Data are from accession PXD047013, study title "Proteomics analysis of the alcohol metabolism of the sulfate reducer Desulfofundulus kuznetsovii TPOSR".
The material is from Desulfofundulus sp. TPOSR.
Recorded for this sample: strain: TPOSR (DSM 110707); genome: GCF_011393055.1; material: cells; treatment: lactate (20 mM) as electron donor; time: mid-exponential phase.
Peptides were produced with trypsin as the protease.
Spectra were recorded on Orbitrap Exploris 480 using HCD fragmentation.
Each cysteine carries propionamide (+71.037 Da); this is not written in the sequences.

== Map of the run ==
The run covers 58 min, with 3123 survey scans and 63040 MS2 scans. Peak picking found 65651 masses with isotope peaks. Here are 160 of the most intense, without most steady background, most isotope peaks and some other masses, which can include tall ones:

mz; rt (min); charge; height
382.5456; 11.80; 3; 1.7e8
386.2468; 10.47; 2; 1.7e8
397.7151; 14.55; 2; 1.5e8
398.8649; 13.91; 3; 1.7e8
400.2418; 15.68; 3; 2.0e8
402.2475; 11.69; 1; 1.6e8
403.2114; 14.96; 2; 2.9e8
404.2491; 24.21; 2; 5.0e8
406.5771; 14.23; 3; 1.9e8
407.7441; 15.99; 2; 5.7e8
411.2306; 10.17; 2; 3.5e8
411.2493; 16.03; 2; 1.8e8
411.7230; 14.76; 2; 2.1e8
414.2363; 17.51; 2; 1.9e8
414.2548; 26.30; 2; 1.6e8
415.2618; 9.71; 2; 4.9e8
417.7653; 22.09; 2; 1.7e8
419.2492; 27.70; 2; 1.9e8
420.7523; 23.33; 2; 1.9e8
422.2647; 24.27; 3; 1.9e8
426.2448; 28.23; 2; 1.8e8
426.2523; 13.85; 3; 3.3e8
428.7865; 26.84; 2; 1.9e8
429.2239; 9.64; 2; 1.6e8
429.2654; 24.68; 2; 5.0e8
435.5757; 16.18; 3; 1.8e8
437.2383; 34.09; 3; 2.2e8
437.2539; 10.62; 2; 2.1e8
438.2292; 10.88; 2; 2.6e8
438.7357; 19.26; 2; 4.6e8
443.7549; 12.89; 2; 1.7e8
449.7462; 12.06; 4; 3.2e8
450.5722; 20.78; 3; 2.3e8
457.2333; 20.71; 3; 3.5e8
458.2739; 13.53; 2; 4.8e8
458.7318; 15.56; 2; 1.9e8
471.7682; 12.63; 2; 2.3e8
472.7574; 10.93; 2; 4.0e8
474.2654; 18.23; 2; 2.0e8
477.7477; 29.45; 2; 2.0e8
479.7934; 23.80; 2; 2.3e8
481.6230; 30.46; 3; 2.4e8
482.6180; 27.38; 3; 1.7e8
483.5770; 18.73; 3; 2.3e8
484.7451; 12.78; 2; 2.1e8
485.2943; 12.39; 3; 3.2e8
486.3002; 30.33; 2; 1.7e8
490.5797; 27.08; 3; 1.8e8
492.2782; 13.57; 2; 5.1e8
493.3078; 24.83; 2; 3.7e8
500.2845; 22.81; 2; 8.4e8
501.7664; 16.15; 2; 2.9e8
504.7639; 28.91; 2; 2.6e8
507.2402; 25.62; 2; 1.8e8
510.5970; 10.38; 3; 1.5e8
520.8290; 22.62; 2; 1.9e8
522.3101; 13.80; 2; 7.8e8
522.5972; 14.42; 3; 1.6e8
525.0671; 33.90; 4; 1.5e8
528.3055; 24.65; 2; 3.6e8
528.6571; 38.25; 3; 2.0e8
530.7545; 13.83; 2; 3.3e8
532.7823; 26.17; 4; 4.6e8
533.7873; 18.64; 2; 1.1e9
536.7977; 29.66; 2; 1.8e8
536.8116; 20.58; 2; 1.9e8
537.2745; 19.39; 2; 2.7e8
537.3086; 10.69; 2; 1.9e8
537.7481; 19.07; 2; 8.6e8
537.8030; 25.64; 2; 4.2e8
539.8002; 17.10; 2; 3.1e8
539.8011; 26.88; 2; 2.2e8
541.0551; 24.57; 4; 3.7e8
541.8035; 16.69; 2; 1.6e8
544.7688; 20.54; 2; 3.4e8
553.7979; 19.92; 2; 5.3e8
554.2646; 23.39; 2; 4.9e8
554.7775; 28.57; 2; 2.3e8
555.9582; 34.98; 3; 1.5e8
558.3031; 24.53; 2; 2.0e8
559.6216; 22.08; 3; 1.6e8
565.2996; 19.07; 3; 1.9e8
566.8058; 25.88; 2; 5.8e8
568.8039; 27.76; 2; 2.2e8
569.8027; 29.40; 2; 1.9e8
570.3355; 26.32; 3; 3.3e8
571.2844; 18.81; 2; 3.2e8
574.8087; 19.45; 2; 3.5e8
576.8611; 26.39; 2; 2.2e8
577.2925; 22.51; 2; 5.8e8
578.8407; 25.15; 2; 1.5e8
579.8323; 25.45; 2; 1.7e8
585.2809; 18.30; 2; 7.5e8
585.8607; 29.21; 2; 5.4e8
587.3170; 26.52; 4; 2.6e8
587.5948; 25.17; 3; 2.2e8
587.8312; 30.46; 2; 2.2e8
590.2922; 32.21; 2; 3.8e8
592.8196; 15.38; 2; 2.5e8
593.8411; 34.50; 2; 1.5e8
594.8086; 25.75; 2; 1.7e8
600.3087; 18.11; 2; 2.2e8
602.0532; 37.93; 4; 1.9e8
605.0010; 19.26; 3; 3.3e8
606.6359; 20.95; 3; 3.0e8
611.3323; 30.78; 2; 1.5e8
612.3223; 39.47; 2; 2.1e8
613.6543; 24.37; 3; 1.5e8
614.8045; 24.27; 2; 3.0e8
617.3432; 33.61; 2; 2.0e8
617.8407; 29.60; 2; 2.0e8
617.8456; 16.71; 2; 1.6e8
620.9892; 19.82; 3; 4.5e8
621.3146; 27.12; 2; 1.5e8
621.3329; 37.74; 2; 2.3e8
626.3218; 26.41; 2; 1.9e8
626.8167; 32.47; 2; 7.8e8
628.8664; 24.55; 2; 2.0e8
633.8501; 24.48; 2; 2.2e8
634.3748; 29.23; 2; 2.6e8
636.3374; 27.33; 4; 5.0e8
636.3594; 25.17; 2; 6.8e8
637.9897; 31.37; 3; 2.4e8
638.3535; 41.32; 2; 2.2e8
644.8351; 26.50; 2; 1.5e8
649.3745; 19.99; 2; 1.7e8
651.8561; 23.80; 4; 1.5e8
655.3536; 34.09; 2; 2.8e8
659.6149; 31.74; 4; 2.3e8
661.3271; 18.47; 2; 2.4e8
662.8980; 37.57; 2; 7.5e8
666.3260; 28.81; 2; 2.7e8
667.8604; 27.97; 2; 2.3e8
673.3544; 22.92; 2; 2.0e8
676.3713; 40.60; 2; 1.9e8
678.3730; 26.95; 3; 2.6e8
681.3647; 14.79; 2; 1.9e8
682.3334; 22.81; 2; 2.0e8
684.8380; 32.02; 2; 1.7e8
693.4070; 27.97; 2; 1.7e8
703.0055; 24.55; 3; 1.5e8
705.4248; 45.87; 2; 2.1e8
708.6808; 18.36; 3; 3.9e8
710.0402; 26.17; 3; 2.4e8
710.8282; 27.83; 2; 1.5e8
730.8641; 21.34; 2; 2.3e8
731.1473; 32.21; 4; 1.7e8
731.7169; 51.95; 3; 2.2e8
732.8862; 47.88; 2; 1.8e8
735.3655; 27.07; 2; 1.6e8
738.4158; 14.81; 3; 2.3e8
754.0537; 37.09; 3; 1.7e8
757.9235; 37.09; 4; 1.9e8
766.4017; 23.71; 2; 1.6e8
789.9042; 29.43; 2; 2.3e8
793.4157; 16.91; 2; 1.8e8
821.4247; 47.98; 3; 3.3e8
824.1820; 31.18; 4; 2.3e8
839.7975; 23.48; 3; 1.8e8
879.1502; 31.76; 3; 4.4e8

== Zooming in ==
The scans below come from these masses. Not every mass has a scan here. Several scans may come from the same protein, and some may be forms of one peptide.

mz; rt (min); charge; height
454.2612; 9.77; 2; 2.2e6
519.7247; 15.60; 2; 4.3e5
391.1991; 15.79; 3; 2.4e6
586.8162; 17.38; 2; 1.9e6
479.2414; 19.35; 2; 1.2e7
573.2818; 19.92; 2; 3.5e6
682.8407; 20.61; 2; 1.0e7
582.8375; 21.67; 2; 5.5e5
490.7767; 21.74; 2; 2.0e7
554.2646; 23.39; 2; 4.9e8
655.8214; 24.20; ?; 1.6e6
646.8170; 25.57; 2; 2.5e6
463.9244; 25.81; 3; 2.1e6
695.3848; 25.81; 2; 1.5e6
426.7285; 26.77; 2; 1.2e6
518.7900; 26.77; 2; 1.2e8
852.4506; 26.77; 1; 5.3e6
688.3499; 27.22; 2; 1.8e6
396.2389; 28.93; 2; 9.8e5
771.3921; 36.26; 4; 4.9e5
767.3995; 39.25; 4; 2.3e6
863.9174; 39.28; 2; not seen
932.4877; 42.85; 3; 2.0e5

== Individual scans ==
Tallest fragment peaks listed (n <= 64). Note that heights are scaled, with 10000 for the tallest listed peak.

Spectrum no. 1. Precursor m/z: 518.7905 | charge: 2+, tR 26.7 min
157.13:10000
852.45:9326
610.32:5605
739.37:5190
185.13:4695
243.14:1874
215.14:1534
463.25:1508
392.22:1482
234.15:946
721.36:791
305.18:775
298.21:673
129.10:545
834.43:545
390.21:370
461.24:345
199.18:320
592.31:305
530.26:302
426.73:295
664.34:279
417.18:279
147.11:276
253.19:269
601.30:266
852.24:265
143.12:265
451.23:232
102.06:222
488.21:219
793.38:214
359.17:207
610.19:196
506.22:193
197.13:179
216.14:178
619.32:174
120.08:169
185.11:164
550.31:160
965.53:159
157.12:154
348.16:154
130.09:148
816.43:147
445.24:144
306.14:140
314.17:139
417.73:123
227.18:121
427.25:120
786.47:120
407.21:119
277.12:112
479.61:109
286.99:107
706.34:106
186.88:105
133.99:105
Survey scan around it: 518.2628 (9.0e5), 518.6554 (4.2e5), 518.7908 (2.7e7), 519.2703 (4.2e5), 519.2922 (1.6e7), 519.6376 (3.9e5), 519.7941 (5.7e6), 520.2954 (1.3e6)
Possible identities:
* AILEFASASK (99%)
Fragment ions: 102.06 [immonium E], 120.08 [immonium F], 129.10 [y1-H2O], 130.09 [y1-NH3], 147.11 [y1], 157.13 [a2], 185.13 [b2], 199.18 [internal-IL-CO], 215.14 [internal-LE-CO], 227.18 [internal-IL], 234.15 [y2], 243.14 [internal-LE], 277.12 [internal-EF], 298.21 [b3], 305.18 [y3], 306.14 [internal-FAS], 348.16 [internal-EFA], 390.21 [internal-LEF], 392.22 [y4], 417.73 [y8-H2O++], 426.73 [y8++], 427.25 [b4], 445.24 [y5-H2O], 461.24 [internal-LEFA], 463.25 [y5], 592.31 [y6-H2O], 610.32 [y6], 721.36 [y7-H2O], 739.37 [y7], 834.43 [y8-H2O], 852.45 [y8], 965.53 [y9]

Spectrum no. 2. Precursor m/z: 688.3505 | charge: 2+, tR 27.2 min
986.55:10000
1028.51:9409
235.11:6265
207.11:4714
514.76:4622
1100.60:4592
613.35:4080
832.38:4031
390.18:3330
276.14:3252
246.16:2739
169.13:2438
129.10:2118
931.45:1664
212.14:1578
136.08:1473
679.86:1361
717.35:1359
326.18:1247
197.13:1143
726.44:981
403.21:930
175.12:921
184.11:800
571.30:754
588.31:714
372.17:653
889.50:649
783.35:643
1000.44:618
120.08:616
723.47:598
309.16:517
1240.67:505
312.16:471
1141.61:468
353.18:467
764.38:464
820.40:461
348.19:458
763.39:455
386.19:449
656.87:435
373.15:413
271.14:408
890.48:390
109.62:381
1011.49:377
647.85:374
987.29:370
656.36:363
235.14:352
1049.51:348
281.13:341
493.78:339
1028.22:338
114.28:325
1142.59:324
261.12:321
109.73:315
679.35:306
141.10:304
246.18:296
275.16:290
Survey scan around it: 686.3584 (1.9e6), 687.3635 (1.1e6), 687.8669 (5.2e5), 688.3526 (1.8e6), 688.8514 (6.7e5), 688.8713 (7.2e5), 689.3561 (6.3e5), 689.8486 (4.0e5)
Possible identities:
* AYLPVDENLDAR (99%)
Fragment ions: 136.08 [immonium Y], 169.13 [internal-PV-CO], 175.12 [y1], 197.13 [internal-PV], 207.11 [a2], 235.11 [b2], 246.16 [y2], 312.16 [internal-PVD], 348.19 [b3], 514.76 [y9++], 571.30 [y10++], 588.31 [y5], 717.35 [y6], 832.38 [y7], 931.45 [y8], 1028.51 [y9]
Apparently also in the isolation window: M(ox)KNPYLPLPMR, charge 2, m/z 688.37; its peaks: 276.14 [b2], 390.18 [b3], 403.21 [y3], 613.35 [y5], 726.44 [y6], 889.50 [y7], 986.55 [y8], 1100.60 [y9]

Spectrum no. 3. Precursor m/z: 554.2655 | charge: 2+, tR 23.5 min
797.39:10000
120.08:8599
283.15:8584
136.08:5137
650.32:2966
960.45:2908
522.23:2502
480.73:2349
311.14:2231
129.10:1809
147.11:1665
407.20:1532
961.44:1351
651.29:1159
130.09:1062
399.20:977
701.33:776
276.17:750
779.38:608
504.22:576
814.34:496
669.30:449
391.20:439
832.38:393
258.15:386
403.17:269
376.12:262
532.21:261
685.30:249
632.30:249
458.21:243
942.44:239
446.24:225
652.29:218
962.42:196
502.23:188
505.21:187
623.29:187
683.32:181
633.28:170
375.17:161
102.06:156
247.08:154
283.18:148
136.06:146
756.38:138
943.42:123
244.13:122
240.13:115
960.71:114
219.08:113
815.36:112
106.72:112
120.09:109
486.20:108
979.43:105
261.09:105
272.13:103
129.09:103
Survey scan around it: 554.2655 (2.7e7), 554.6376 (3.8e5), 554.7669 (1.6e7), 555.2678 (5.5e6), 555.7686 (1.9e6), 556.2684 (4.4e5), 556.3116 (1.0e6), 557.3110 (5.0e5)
Possible identities:
* FYFKDMEK (99%)
Fragment ions: 102.06 [immonium E], 120.08 [immonium F], 129.10 [y1-H2O], 130.09 [y1-NH3], 136.08 [immonium Y], 147.11 [y1], 219.08 [internal-DM-CO], 244.13 [internal-KD], 247.08 [internal-DM], 258.15 [y2-H2O], 261.09 [internal-ME], 276.17 [internal-FK], 283.15 [a2], 311.14 [b2], 375.17 [internal-KDM], 376.12 [internal-DME], 391.20 [internal-FKD], 399.20 [y6++], 407.20 [y3], 458.21 [b3], 480.73 [y7++], 504.22 [y4-H2O], 522.23 [y4], 632.30 [y5-H2O], 650.32 [y5], 683.32 [b5-H2O], 701.33 [b5], 779.38 [y6-H2O], 797.39 [y6], 832.38 [b6], 942.44 [y7-H2O], 960.45 [y7]

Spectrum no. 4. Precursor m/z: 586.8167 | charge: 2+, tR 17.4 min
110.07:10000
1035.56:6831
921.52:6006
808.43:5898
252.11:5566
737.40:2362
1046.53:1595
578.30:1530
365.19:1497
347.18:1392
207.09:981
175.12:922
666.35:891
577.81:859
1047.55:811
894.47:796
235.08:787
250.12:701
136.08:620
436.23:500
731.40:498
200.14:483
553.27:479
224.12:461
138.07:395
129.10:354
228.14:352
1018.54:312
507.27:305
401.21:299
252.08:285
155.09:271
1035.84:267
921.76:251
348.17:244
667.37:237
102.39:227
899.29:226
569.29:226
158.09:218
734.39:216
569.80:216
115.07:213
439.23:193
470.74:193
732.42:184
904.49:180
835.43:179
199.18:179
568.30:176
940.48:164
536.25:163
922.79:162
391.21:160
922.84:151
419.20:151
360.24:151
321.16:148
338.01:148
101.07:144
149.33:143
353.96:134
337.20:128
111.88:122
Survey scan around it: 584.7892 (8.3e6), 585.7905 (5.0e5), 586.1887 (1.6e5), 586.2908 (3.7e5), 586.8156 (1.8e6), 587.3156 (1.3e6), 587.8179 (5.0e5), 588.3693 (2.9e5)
Possible identities:
* HNIAALNTYR (99%)
Fragment ions: 110.07 [immonium H], 136.08 [immonium Y], 158.09 [y1-NH3], 175.12 [y1], 200.14 [internal-NI-CO], 224.12 [a2], 228.14 [internal-NI], 235.08 [b2-NH3], 252.11 [b2], 321.16 [y2-NH3], 337.20 [a3], 347.18 [b3-H2O], 365.19 [b3], 419.20 [b4-NH3], 436.23 [b4], 439.23 [y3], 507.27 [b5], 536.25 [y4-NH3], 553.27 [y4], 577.81 [prec-H2O++], 578.30 [prec-NH3++], 666.35 [y5], 737.40 [y6], 808.43 [y7], 904.49 [y8-NH3], 921.52 [y8], 1018.54 [y9-NH3], 1035.56 [y9]

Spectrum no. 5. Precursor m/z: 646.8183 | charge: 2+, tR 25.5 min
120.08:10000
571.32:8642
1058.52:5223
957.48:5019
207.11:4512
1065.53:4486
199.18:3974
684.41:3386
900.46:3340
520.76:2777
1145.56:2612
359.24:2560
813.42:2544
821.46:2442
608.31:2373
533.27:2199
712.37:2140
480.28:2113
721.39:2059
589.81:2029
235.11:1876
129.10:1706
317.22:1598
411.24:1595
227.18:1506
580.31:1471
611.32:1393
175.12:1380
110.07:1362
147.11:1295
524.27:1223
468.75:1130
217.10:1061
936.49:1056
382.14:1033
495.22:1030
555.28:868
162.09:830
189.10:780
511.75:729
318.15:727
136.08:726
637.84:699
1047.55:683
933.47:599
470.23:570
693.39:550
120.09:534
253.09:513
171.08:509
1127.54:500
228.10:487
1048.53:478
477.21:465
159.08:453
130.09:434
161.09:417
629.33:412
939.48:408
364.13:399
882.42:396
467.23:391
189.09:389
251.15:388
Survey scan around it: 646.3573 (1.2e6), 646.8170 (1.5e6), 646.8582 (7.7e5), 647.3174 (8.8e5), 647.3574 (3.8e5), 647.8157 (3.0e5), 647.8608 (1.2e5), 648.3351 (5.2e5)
Possible identities:
* FSTGSTTMYGLK (99%)
Fragment ions: 120.08 [immonium F], 129.10 [y1-H2O], 130.09 [y1-NH3], 136.08 [immonium Y], 147.11 [y1], 159.08 [internal-TG], 161.09 [internal-ST-CO], 171.08 [internal-ST-H2O], 189.09 [internal-ST], 207.11 [a2], 217.10 [b2-H2O], 235.11 [b2], 317.22 [y3], 318.15 [b3-H2O], 470.23 [y9-H2O++], 480.28 [y4], 520.76 [y10-H2O++], 611.32 [y5], 712.37 [y6], 813.42 [y7], 900.46 [y8], 957.48 [y9], 1058.52 [y10], 1127.54 [y11-H2O], 1145.56 [y11]

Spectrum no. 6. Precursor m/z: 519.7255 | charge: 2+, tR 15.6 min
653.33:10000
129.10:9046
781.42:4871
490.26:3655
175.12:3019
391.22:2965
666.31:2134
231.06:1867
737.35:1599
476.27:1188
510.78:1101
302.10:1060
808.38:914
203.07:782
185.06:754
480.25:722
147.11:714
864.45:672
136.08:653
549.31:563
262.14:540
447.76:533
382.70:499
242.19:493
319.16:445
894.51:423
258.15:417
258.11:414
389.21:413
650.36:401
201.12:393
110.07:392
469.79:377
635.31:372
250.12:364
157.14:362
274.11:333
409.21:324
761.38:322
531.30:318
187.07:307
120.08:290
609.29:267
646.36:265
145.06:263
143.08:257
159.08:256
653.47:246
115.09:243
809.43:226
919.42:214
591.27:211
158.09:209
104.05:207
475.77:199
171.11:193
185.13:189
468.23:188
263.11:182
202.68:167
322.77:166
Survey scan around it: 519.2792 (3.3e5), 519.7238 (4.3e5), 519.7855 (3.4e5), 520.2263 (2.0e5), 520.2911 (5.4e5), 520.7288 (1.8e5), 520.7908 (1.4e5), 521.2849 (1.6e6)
Possible identities:
* DDAAGEAFDK (99%)
Fragment ions: 120.08 [immonium F], 129.10 [y1-H2O], 147.11 [y1], 203.07 [a2], 231.06 [b2], 262.14 [y2], 274.11 [a3], 302.10 [b3], 409.21 [y3], 480.25 [y4], 609.29 [y5], 666.31 [y6], 737.35 [y7], 808.38 [y8]

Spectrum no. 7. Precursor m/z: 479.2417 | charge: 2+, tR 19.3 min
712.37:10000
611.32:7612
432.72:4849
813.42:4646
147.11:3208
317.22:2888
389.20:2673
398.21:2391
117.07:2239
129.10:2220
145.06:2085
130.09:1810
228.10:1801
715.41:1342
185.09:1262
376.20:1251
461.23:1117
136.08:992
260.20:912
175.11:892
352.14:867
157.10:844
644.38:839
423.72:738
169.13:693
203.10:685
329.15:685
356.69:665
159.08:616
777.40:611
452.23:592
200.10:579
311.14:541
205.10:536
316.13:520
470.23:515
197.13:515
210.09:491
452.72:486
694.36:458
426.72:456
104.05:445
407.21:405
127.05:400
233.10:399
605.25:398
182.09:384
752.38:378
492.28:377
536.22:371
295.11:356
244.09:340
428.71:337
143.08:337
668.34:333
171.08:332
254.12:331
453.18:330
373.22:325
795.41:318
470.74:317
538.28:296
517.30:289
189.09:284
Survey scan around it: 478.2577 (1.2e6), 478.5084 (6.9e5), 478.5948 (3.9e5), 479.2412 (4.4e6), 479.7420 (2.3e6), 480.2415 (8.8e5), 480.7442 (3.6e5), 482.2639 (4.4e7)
Compared with scan 5, this peptide measures about 335.15 Da lighter. Recurring here: that scan's y1, y3, y5, y6 and y7.
Possible identities:
* GSTTMYGLK (99%)
Fragment ions: 104.05 [immonium M], 117.07 [a2], 127.05 [b2-H2O], 129.10 [y1-H2O], 130.09 [y1-NH3], 136.08 [immonium Y], 145.06 [b2], 147.11 [y1], 171.08 [internal-ST-H2O], 185.09 [internal-TT-H2O], 189.09 [internal-ST], 203.10 [internal-TT], 205.10 [internal-TM-CO], 228.10 [b3-H2O], 233.10 [internal-TM], 260.20 [y2], 295.11 [internal-MY], 317.22 [y3], 329.15 [b4-H2O], 352.14 [internal-MYG], 356.69 [y6++], 398.21 [y7-H2O++], 407.21 [y7++], 453.18 [internal-TMYG], 470.23 [prec-H2O++], 611.32 [y5], 694.36 [y6-H2O], 712.37 [y6], 795.41 [y7-H2O], 813.42 [y7]

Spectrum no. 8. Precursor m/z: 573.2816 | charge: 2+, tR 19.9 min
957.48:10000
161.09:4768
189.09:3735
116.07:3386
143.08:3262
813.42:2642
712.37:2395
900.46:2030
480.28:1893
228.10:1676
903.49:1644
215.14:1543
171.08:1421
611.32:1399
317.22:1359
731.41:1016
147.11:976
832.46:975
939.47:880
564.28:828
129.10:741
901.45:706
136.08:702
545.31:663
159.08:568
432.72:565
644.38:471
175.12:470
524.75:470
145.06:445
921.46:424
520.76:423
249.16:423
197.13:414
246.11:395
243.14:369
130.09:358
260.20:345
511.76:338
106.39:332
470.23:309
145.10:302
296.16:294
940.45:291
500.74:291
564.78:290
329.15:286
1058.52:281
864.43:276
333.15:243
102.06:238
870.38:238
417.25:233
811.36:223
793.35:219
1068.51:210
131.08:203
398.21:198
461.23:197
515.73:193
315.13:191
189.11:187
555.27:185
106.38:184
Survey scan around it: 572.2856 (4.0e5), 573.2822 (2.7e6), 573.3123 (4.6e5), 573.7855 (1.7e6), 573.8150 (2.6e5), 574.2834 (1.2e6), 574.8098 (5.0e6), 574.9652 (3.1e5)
Relative to scan 5, the neutral mass is about 147.07 Da lighter. Recurring here: that scan's y3, y4, y5, y6, y7, y8, y9 and y10.
Possible identities:
* STGSTTMYGLK (99%)
Fragment ions: 129.10 [y1-H2O], 130.09 [y1-NH3], 131.08 [internal-TG-CO], 136.08 [immonium Y], 145.06 [internal-GS], 147.11 [y1], 159.08 [internal-TG], 161.09 [a2], 171.08 [b2-H2O], 189.09 [b2], 228.10 [b3-H2O], 246.11 [b3], 260.20 [y2], 315.13 [b4-H2O], 317.22 [y3], 333.15 [b4], 398.21 [y7-H2O++], 470.23 [y9-H2O++], 480.28 [y4], 520.76 [y10-H2O++], 564.28 [prec-H2O++], 564.78 [prec-NH3++], 611.32 [y5], 712.37 [y6], 813.42 [y7], 900.46 [y8], 939.47 [y9-H2O], 940.45 [y9-NH3], 957.48 [y9], 1058.52 [y10]

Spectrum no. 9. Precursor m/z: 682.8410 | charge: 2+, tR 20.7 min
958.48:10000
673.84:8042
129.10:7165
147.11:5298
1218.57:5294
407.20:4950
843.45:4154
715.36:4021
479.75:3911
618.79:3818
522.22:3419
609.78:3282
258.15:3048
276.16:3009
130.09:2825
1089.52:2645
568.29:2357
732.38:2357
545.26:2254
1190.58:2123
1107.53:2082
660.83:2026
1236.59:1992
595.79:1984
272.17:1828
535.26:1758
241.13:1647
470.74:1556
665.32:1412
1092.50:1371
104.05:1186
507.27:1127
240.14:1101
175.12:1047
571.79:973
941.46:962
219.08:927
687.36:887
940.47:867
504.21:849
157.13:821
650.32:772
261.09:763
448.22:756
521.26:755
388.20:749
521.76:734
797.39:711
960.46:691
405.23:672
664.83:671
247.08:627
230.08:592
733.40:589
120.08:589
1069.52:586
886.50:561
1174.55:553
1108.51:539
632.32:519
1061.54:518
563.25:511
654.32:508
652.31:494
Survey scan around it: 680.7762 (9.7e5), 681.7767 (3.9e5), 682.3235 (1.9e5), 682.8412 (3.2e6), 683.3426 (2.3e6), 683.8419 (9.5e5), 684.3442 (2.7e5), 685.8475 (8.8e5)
Relative to scan 3, the neutral mass is about 257.15 Da heavier. Shared peaks include scan 3's y1, y3, y4, y5, y6 and y7. Moved by the same mass: scan 3's b2 to 568.29 (b4 here), b3 to 715.36 (b5 here), b5 to 958.48 (b7 here), b6 to 1089.52 (b8 here).
Possible identities:
* TRFYFKDMEK (99%)
Fragment ions: 104.05 [immonium M], 120.08 [immonium F], 129.10 [y1-H2O], 130.09 [y1-NH3], 147.11 [y1], 219.08 [internal-DM-CO], 241.13 [b2-NH3], 247.08 [internal-DM], 258.15 [y2-H2O], 261.09 [internal-ME], 276.16 [y2], 388.20 [b3-NH3], 405.23 [b3], 407.20 [y3], 470.74 [b7-H2O++], 479.75 [b7++], 504.21 [y4-H2O], 522.22 [y4], 545.26 [b8++], 568.29 [b4], 609.78 [b9++], 632.32 [y9++], 650.32 [y5], 673.84 [prec-H2O++], 687.36 [a5], 715.36 [b5], 797.39 [y6], 843.45 [b6], 940.47 [b7-H2O], 941.46 [b7-NH3], 958.48 [b7], 960.46 [y7], 1089.52 [b8], 1107.53 [y8], 1190.58 [a9], 1218.57 [b9]

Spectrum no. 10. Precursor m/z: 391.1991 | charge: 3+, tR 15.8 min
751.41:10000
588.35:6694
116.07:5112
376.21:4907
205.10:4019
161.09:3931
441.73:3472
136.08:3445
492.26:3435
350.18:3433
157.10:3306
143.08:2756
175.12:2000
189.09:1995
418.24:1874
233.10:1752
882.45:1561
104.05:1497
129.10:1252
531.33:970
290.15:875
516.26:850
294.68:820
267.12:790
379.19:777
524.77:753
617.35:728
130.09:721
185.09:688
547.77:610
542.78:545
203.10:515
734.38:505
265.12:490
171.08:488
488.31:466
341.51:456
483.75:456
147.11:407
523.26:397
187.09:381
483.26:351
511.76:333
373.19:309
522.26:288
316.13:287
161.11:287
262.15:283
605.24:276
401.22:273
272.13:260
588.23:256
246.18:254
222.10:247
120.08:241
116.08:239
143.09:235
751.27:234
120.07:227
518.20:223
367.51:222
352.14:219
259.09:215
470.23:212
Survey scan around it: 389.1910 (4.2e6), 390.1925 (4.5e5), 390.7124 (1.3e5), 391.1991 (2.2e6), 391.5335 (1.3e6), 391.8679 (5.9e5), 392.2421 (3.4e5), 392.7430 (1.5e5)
Possible identities:
* STTMYGLKDR (99%)
Fragment ions: 104.05 [immonium M], 136.08 [immonium Y], 161.09 [a2], 171.08 [b2-H2O], 175.12 [y1], 185.09 [internal-TT-H2O], 189.09 [b2], 203.10 [internal-TT], 205.10 [internal-TM-CO], 233.10 [internal-TM], 272.13 [b3-H2O], 290.15 [y2], 294.68 [y5++], 352.14 [internal-MYG], 376.21 [y6++], 401.22 [y3-NH3], 418.24 [y3], 441.73 [b8++], 483.26 [y8-H2O++], 492.26 [y8++], 531.33 [y4], 542.78 [y9++], 588.35 [y5], 734.38 [y6-NH3], 751.41 [y6], 882.45 [b8]

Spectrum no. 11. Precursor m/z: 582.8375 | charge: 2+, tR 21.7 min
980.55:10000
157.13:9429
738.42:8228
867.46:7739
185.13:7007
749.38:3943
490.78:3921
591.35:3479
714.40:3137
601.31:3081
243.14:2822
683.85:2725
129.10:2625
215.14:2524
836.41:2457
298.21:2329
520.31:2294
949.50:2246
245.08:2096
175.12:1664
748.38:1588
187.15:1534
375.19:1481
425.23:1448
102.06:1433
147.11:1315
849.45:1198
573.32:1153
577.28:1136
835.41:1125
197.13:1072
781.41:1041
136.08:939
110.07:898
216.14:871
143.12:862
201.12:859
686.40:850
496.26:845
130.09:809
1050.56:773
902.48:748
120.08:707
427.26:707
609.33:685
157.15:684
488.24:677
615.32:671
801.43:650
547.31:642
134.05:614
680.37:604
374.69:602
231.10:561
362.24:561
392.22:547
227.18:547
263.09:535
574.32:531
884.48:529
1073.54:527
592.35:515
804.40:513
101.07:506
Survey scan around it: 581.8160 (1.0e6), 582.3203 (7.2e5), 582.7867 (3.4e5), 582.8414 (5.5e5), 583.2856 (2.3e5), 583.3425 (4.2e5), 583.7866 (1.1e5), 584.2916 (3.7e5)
Against scan 1, the neutral mass is about 128.09 Da heavier. The peaks in common include scan 1's b2, b3, b4 and y1. Moved by the same mass: scan 1's y2 to 362.24 (y3 here), y4 to 520.31 (y5 here), y5 to 591.35 (y6 here), y6 to 738.42 (y7 here), y7 to 867.46 (y8 here).
Possible identities:
* AILEFASASKK (99%)
Fragment ions: 102.06 [immonium E], 120.08 [immonium F], 129.10 [y1-H2O], 130.09 [y1-NH3], 147.11 [y1], 157.13 [a2], 185.13 [b2], 215.14 [internal-LE-CO], 216.14 [internal-SK], 227.18 [internal-IL], 243.14 [internal-LE], 298.21 [b3], 362.24 [y3], 425.23 [y8-H2O++], 427.26 [b4], 490.78 [y9++], 520.31 [y5], 547.31 [y10++], 574.32 [b5], 591.35 [y6], 738.42 [y7], 849.45 [y8-H2O], 867.46 [y8], 980.55 [y9]

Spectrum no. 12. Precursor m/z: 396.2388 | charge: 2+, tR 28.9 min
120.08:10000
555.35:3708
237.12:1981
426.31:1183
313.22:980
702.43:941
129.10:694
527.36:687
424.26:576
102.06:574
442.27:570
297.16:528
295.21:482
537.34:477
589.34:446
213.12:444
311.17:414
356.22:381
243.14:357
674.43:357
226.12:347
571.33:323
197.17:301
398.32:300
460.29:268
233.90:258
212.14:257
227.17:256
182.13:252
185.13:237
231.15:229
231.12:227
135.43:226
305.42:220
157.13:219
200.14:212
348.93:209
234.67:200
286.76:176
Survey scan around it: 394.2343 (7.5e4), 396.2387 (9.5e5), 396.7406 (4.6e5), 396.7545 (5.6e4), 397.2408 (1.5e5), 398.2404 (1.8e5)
Possible identities:
* KAILEFA (95%)
Fragment ions: 102.06 [immonium E], 120.08 [immonium F], 157.13 [internal-AI-CO], 182.13 [b2-H2O], 185.13 [internal-AI], 200.14 [b2], 227.17 [internal-IL], 237.12 [y2], 243.14 [internal-LE], 295.21 [b3-H2O], 313.22 [b3], 356.22 [internal-ILE], 398.32 [a4], 426.31 [b4], 527.36 [a5], 537.34 [b5-H2O], 555.35 [b5]

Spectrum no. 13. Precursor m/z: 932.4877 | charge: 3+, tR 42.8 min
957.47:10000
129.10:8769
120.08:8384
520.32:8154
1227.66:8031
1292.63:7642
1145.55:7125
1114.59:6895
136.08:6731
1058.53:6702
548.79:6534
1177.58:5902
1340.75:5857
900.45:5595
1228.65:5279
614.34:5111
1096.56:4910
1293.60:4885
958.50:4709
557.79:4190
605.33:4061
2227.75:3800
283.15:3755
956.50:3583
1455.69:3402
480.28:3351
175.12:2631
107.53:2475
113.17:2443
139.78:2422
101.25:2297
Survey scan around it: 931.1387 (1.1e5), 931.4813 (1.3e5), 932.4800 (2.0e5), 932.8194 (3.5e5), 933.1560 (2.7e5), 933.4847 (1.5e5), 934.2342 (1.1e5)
Against scan 5, the neutral mass is about 1502.82 Da heavier. Shared peaks include that scan's y4, y8, y9, y10 and y11.
Possible identities:
* KAASELINEGTLIYFSTGSTTMYGLK (90%)
Fragment ions: 120.08 [immonium F], 129.10 [y1-H2O], 136.08 [immonium Y], 480.28 [y4], 548.79 [b11-H2O++], 557.79 [b11++], 605.33 [b12-H2O++], 614.34 [b12++], 900.45 [y8], 956.50 [b9], 957.47 [y9], 1058.53 [y10], 1096.56 [b11-H2O], 1114.59 [b11], 1145.55 [y11], 1227.66 [b12], 1292.63 [y12], 1340.75 [b13], 1455.69 [y13]

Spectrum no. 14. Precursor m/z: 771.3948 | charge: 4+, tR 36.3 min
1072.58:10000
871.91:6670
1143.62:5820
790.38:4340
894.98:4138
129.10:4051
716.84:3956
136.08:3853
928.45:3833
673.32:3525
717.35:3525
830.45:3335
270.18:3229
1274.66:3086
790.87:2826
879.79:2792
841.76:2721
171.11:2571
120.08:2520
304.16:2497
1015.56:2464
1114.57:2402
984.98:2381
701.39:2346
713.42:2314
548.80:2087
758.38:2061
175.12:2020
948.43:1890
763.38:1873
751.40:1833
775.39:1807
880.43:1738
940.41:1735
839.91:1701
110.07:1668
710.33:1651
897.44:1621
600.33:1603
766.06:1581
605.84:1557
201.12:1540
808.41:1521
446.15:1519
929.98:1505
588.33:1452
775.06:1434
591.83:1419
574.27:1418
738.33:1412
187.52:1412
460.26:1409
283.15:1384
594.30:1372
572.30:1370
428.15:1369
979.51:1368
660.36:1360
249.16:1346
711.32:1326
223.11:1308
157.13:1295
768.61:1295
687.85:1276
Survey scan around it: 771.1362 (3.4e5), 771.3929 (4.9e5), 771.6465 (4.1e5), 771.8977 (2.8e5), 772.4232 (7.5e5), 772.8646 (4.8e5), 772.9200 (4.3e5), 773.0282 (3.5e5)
Possible identities:
* KAASELINEGTLIYFSTGSTTM(ox)YGLKDR (90%)
Fragment ions: 120.08 [immonium F], 136.08 [immonium Y], 175.12 [y1], 548.80 [b11-H2O++], 594.30 [y10++], 600.33 [b6], 673.32 [y12++], 713.42 [b7], 716.84 [y13++], 751.40 [y6], 790.38 [y14++], 839.91 [y15-CH4SO++], 871.91 [y15++], 880.43 [y7-H2O], 928.45 [y16++], 984.98 [y17++], 1114.57 [b11]

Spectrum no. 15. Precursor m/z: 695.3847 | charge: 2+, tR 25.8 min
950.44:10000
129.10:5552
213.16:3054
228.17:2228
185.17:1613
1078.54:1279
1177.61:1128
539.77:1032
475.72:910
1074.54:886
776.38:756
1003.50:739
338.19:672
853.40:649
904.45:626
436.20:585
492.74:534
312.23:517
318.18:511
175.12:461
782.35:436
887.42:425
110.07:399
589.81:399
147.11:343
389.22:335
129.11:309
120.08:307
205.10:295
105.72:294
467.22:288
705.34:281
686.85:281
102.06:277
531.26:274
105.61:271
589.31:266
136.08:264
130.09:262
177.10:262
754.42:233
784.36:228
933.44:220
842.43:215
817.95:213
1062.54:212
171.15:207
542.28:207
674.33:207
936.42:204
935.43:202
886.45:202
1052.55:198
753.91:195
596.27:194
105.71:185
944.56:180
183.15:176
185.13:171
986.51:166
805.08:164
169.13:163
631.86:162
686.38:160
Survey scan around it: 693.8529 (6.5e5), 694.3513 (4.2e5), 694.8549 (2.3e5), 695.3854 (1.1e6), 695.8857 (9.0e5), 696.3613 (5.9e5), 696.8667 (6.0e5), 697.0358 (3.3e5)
Possible identities:
* LVVKPAWEEYR (99%)
Fragment ions: 102.06 [immonium E], 129.11 [immonium R], 136.08 [immonium Y], 175.12 [y1], 185.17 [a2], 213.16 [b2], 228.17 [internal-VK], 312.23 [b3], 338.19 [y2], 467.22 [y3], 475.72 [y7++], 531.26 [y8-NH3++], 539.77 [y8++], 589.31 [y9++], 596.27 [y4], 686.38 [prec-H2O++], 782.35 [y5], 853.40 [y6], 950.44 [y7], 1078.54 [y8], 1177.61 [y9]
Apparently also in the isolation window: GFIAVQANVEDTK, charge 2, m/z 696.37; its peaks: 147.11 [y1], 205.10 [b2], 318.18 [b3], 389.22 [b4], 776.38 [y7], 904.45 [y8]

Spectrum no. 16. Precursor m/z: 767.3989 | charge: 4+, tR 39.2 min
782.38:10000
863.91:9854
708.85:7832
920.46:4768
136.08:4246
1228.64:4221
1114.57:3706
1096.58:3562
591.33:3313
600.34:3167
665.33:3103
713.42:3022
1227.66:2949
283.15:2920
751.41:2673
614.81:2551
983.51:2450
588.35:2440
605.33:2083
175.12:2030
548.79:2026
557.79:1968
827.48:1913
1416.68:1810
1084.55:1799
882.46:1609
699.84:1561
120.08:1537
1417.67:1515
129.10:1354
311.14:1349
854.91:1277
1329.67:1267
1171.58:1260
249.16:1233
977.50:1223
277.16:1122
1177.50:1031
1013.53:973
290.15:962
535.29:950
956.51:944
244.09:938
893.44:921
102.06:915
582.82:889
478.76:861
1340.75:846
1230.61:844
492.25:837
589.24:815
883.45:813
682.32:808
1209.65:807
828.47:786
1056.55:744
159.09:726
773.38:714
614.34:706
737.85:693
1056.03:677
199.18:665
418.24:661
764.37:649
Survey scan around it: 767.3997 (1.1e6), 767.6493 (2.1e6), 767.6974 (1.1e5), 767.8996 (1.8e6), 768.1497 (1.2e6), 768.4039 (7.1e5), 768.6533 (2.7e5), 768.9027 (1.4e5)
Against scan 14, the neutral mass is about 15.98 Da lighter. Recurring here: scan 14's b6, b7, b11, y1 and y6. Moved by the same mass, divided by the ion's charge: that scan's y12++ to 665.33, y13++ to 708.85, y14++ to 782.38, y15++ to 863.91, y16++ to 920.46.
Possible identities:
* KAASELINEGTLIYFSTGSTTMYGLKDR (99%)
Fragment ions: 102.06 [immonium E], 120.08 [immonium F], 136.08 [immonium Y], 175.12 [y1], 244.09 [internal-NE], 249.16 [internal-IY-CO], 277.16 [internal-IY], 283.15 [internal-YF-CO], 290.15 [y2], 311.14 [internal-YF], 418.24 [y3], 478.76 [b9++], 492.25 [y8++], 548.79 [b11-H2O++], 557.79 [b11++], 588.35 [y5], 600.34 [b6], 605.33 [b12-H2O++], 614.34 [b12++], 614.81 [y11++], 665.33 [y12++], 699.84 [y13-H2O++], 708.85 [y13++], 713.42 [b7], 751.41 [y6], 773.38 [y14-H2O++], 782.38 [y14++], 827.48 [b8], 854.91 [y15-H2O++], 863.91 [y15++], 882.46 [y7], 920.46 [y16++], 956.51 [b9], 983.51 [y8], 1013.53 [b10], 1056.03 [y19++], 1084.55 [y9], 1096.58 [b11-H2O], 1114.57 [b11], 1171.58 [y10], 1209.65 [b12-H2O], 1227.66 [b12], 1329.67 [y12], 1340.75 [b13], 1416.68 [y13]

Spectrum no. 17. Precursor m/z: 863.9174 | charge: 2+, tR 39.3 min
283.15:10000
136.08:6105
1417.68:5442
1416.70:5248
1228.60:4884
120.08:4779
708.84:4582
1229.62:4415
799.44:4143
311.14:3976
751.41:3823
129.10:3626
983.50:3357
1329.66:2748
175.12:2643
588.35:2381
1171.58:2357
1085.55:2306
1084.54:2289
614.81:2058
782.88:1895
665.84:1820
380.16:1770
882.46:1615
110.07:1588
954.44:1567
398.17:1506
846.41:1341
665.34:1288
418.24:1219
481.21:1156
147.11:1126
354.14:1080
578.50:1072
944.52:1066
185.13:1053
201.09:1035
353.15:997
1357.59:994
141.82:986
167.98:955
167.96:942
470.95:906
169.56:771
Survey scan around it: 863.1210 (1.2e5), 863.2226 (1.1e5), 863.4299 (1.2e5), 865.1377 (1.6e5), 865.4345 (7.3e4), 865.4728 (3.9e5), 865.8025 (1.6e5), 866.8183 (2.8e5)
Compared with scan 10, the neutral mass is about 555.24 Da heavier. Recurring here: scan 10's y1, y3, y5 and y6.
Possible identities:
* YFSTGSTTMYGLKDR (99%)
Fragment ions: 120.08 [immonium F], 136.08 [immonium Y], 175.12 [y1], 283.15 [a2], 311.14 [b2], 380.16 [b3-H2O], 398.17 [b3], 418.24 [y3], 481.21 [b4-H2O], 588.35 [y5], 614.81 [y11++], 708.84 [y13++], 751.41 [y6], 882.46 [y7], 983.50 [y8], 1084.54 [y9], 1171.58 [y10], 1228.60 [y11], 1329.66 [y12], 1416.70 [y13]

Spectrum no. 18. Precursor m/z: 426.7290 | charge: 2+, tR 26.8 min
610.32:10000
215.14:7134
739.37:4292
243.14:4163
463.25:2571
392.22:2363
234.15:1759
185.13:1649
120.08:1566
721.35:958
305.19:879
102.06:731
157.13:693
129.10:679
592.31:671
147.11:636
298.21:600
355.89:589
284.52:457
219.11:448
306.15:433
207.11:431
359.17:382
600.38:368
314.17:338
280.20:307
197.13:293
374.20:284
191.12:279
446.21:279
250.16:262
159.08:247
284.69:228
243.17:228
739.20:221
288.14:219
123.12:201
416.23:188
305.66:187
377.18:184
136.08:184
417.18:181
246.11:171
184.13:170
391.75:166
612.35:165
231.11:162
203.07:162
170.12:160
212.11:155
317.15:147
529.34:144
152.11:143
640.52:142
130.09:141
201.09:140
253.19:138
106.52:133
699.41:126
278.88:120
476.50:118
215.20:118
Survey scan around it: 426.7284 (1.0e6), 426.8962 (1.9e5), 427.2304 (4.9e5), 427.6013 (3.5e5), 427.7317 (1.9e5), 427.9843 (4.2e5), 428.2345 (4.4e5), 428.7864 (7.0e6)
Against scan 1, this peptide measures about 184.12 Da lighter. The two peak together, so the shorter may have broken off the longer in the ion source. Recurring here: scan 1's y1, y2, y3, y4, y5, y6 and y7. Shifted by that mass: that scan's b4 to 243.14 (b2 here).
Possible identities:
* LEFASASK (99%)
Fragment ions: 102.06 [immonium E], 120.08 [immonium F], 129.10 [y1-H2O], 130.09 [y1-NH3], 147.11 [y1], 159.08 [internal-AS], 191.12 [internal-FA-CO], 215.14 [a2], 219.11 [internal-FA], 234.15 [y2], 243.14 [b2], 246.11 [internal-SAS], 288.14 [internal-FAS-H2O], 305.19 [y3], 305.66 [y6++], 306.15 [internal-FAS], 317.15 [internal-ASAS], 374.20 [y4-H2O], 377.18 [internal-FASA], 392.22 [y4], 463.25 [y5], 592.31 [y6-H2O], 610.32 [y6], 721.35 [y7-H2O], 739.37 [y7]

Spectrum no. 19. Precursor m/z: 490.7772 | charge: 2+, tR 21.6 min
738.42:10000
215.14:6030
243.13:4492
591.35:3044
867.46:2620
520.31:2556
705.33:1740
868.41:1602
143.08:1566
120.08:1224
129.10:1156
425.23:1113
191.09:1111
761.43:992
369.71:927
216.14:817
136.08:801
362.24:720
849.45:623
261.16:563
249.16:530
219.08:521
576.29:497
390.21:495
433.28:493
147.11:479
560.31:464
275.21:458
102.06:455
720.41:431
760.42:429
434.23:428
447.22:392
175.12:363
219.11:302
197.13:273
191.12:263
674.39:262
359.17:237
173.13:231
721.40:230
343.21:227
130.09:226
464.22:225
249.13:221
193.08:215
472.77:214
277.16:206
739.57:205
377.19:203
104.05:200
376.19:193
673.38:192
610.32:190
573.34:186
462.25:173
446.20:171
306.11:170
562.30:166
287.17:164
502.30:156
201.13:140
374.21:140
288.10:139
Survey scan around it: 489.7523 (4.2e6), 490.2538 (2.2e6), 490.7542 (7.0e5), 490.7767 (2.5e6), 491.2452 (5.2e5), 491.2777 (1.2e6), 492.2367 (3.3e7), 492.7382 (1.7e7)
Compared with scan 18, this peptide measures about 128.10 Da heavier. Recurring here: that scan's b2 and y1. Moved by the same mass: scan 18's y2 to 362.24 (y3 here), y3 to 433.28 (y4 here), y4 to 520.31 (y5 here), y5 to 591.35 (y6 here), y6 to 738.42 (y7 here).
Possible identities:
* LEFASASKK (99%)
Fragment ions: 102.06 [immonium E], 120.08 [immonium F], 129.10 [y1-H2O], 130.09 [y1-NH3], 147.11 [y1], 191.12 [internal-FA-CO], 215.14 [a2], 216.14 [internal-SK], 219.11 [internal-FA], 243.13 [b2], 275.21 [y2], 287.17 [y6-H2O++], 362.24 [y3], 369.71 [y7++], 374.21 [internal-SASK], 377.19 [internal-FASA], 390.21 [b3], 425.23 [y8-H2O++], 433.28 [y4], 434.23 [y8++], 502.30 [y5-H2O], 520.31 [y5], 573.34 [y6-H2O], 591.35 [y6], 720.41 [y7-H2O], 738.42 [y7], 849.45 [y8-H2O], 867.46 [y8]

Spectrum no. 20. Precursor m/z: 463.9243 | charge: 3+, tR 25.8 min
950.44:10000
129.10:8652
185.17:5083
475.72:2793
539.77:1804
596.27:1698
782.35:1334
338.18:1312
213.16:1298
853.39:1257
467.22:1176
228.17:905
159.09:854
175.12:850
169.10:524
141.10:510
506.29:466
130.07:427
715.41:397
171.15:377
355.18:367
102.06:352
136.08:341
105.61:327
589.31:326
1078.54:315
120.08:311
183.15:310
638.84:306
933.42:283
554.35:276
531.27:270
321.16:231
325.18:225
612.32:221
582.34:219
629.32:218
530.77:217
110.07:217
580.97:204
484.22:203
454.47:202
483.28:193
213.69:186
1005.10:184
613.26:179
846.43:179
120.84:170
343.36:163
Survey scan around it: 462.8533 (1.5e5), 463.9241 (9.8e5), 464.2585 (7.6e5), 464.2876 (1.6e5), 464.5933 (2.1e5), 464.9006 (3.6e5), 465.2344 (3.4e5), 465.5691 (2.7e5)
The same neutral mass as scan 15, at another charge and at about the same time. Recurring here: that scan's y4, y5, y6, y7, y7++, y8, y8++ and y9++.
Possible identities:
* LVVKPAWEEYR (99%)
Fragment ions: 102.06 [immonium E], 136.08 [immonium Y], 141.10 [internal-PA-CO], 159.09 [immonium W], 169.10 [internal-PA], 175.12 [y1], 185.17 [a2], 213.16 [b2], 228.17 [internal-VK], 321.16 [y2-NH3], 338.18 [y2], 355.18 [internal-PAW], 467.22 [y3], 475.72 [y7++], 484.22 [internal-PAWE], 530.77 [y8-H2O++], 539.77 [y8++], 589.31 [y9++], 596.27 [y4], 638.84 [y10++], 782.35 [y5], 853.39 [y6], 933.42 [y7-NH3], 950.44 [y7], 1078.54 [y8]

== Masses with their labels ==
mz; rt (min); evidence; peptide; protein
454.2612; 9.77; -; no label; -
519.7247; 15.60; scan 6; DDAAGEAFDK; tsaD
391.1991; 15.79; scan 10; STTMYGLKDR; Dissimilatory sulfite reductase D (DsrD) (A0A1M6DA61)
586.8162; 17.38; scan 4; HNIAALNTYR; Flagellin (A0A1M6K292)
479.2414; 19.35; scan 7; GSTTMYGLK; Dissimilatory sulfite reductase D (DsrD) (A0A1M6DA61)
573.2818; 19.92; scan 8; STGSTTMYGLK; Dissimilatory sulfite reductase D (DsrD) (A0A1M6DA61)
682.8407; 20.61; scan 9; TRFYFKDMEK; Dissimilatory sulfite reductase D (DsrD) (A0A1M6DA61)
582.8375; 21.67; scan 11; AILEFASASKK; Dissimilatory sulfite reductase D (DsrD) (A0A1M6DA61)
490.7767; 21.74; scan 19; LEFASASKK; Dissimilatory sulfite reductase D (DsrD) (A0A1M6DA61)
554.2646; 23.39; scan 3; FYFKDMEK; Dissimilatory sulfite reductase D (DsrD) (A0A1M6DA61)
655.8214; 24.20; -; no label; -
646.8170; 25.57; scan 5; FSTGSTTMYGLK; Dissimilatory sulfite reductase D (DsrD) (A0A1M6DA61)
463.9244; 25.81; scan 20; LVVKPAWEEYR; prmA
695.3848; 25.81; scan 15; LVVKPAWEEYR; prmA
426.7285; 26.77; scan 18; LEFASASK; Dissimilatory sulfite reductase D (DsrD) (A0A1M6DA61)
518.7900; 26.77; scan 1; AILEFASASK; Dissimilatory sulfite reductase D (DsrD) (A0A1M6DA61)
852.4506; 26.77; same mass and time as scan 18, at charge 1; LEFASASK; Dissimilatory sulfite reductase D (DsrD) (A0A1M6DA61)
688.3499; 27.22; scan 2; AYLPVDENLDAR; prmA
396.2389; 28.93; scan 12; KAILEFA; Dissimilatory sulfite reductase D (DsrD) (A0A1M6DA61)
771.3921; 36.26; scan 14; KAASELINEGTLIYFSTGSTTM(ox)YGLKDR; Dissimilatory sulfite reductase D (DsrD) (A0A1M6DA61)
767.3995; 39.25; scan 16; KAASELINEGTLIYFSTGSTTMYGLKDR; Dissimilatory sulfite reductase D (DsrD) (A0A1M6DA61)
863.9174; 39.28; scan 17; YFSTGSTTMYGLKDR; Dissimilatory sulfite reductase D (DsrD) (A0A1M6DA61)
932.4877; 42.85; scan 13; KAASELINEGTLIYFSTGSTTMYGLK; Dissimilatory sulfite reductase D (DsrD) (A0A1M6DA61)

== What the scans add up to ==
- Scans 1, 3, 5, 7, 8, 9, 10, 11, 12, 13, 14, 16, 17, 18 and 19: 14 peptides of Dissimilatory sulfite reductase D (DsrD) (SAMN02745219_00874, A0A1M6DA61, Desulfofundulus thermosubterraneus). These scans cover residues 6-27 and 43-70 of its 78 residues.
- Scans 2, 15 and 20: 2 peptides of Ribosomal protein L11 methyltransferase (prmA, A0A1M6AB36, Desulfofundulus thermosubterraneus). These scans cover residues 64-75 and 121-131 of its 308 residues.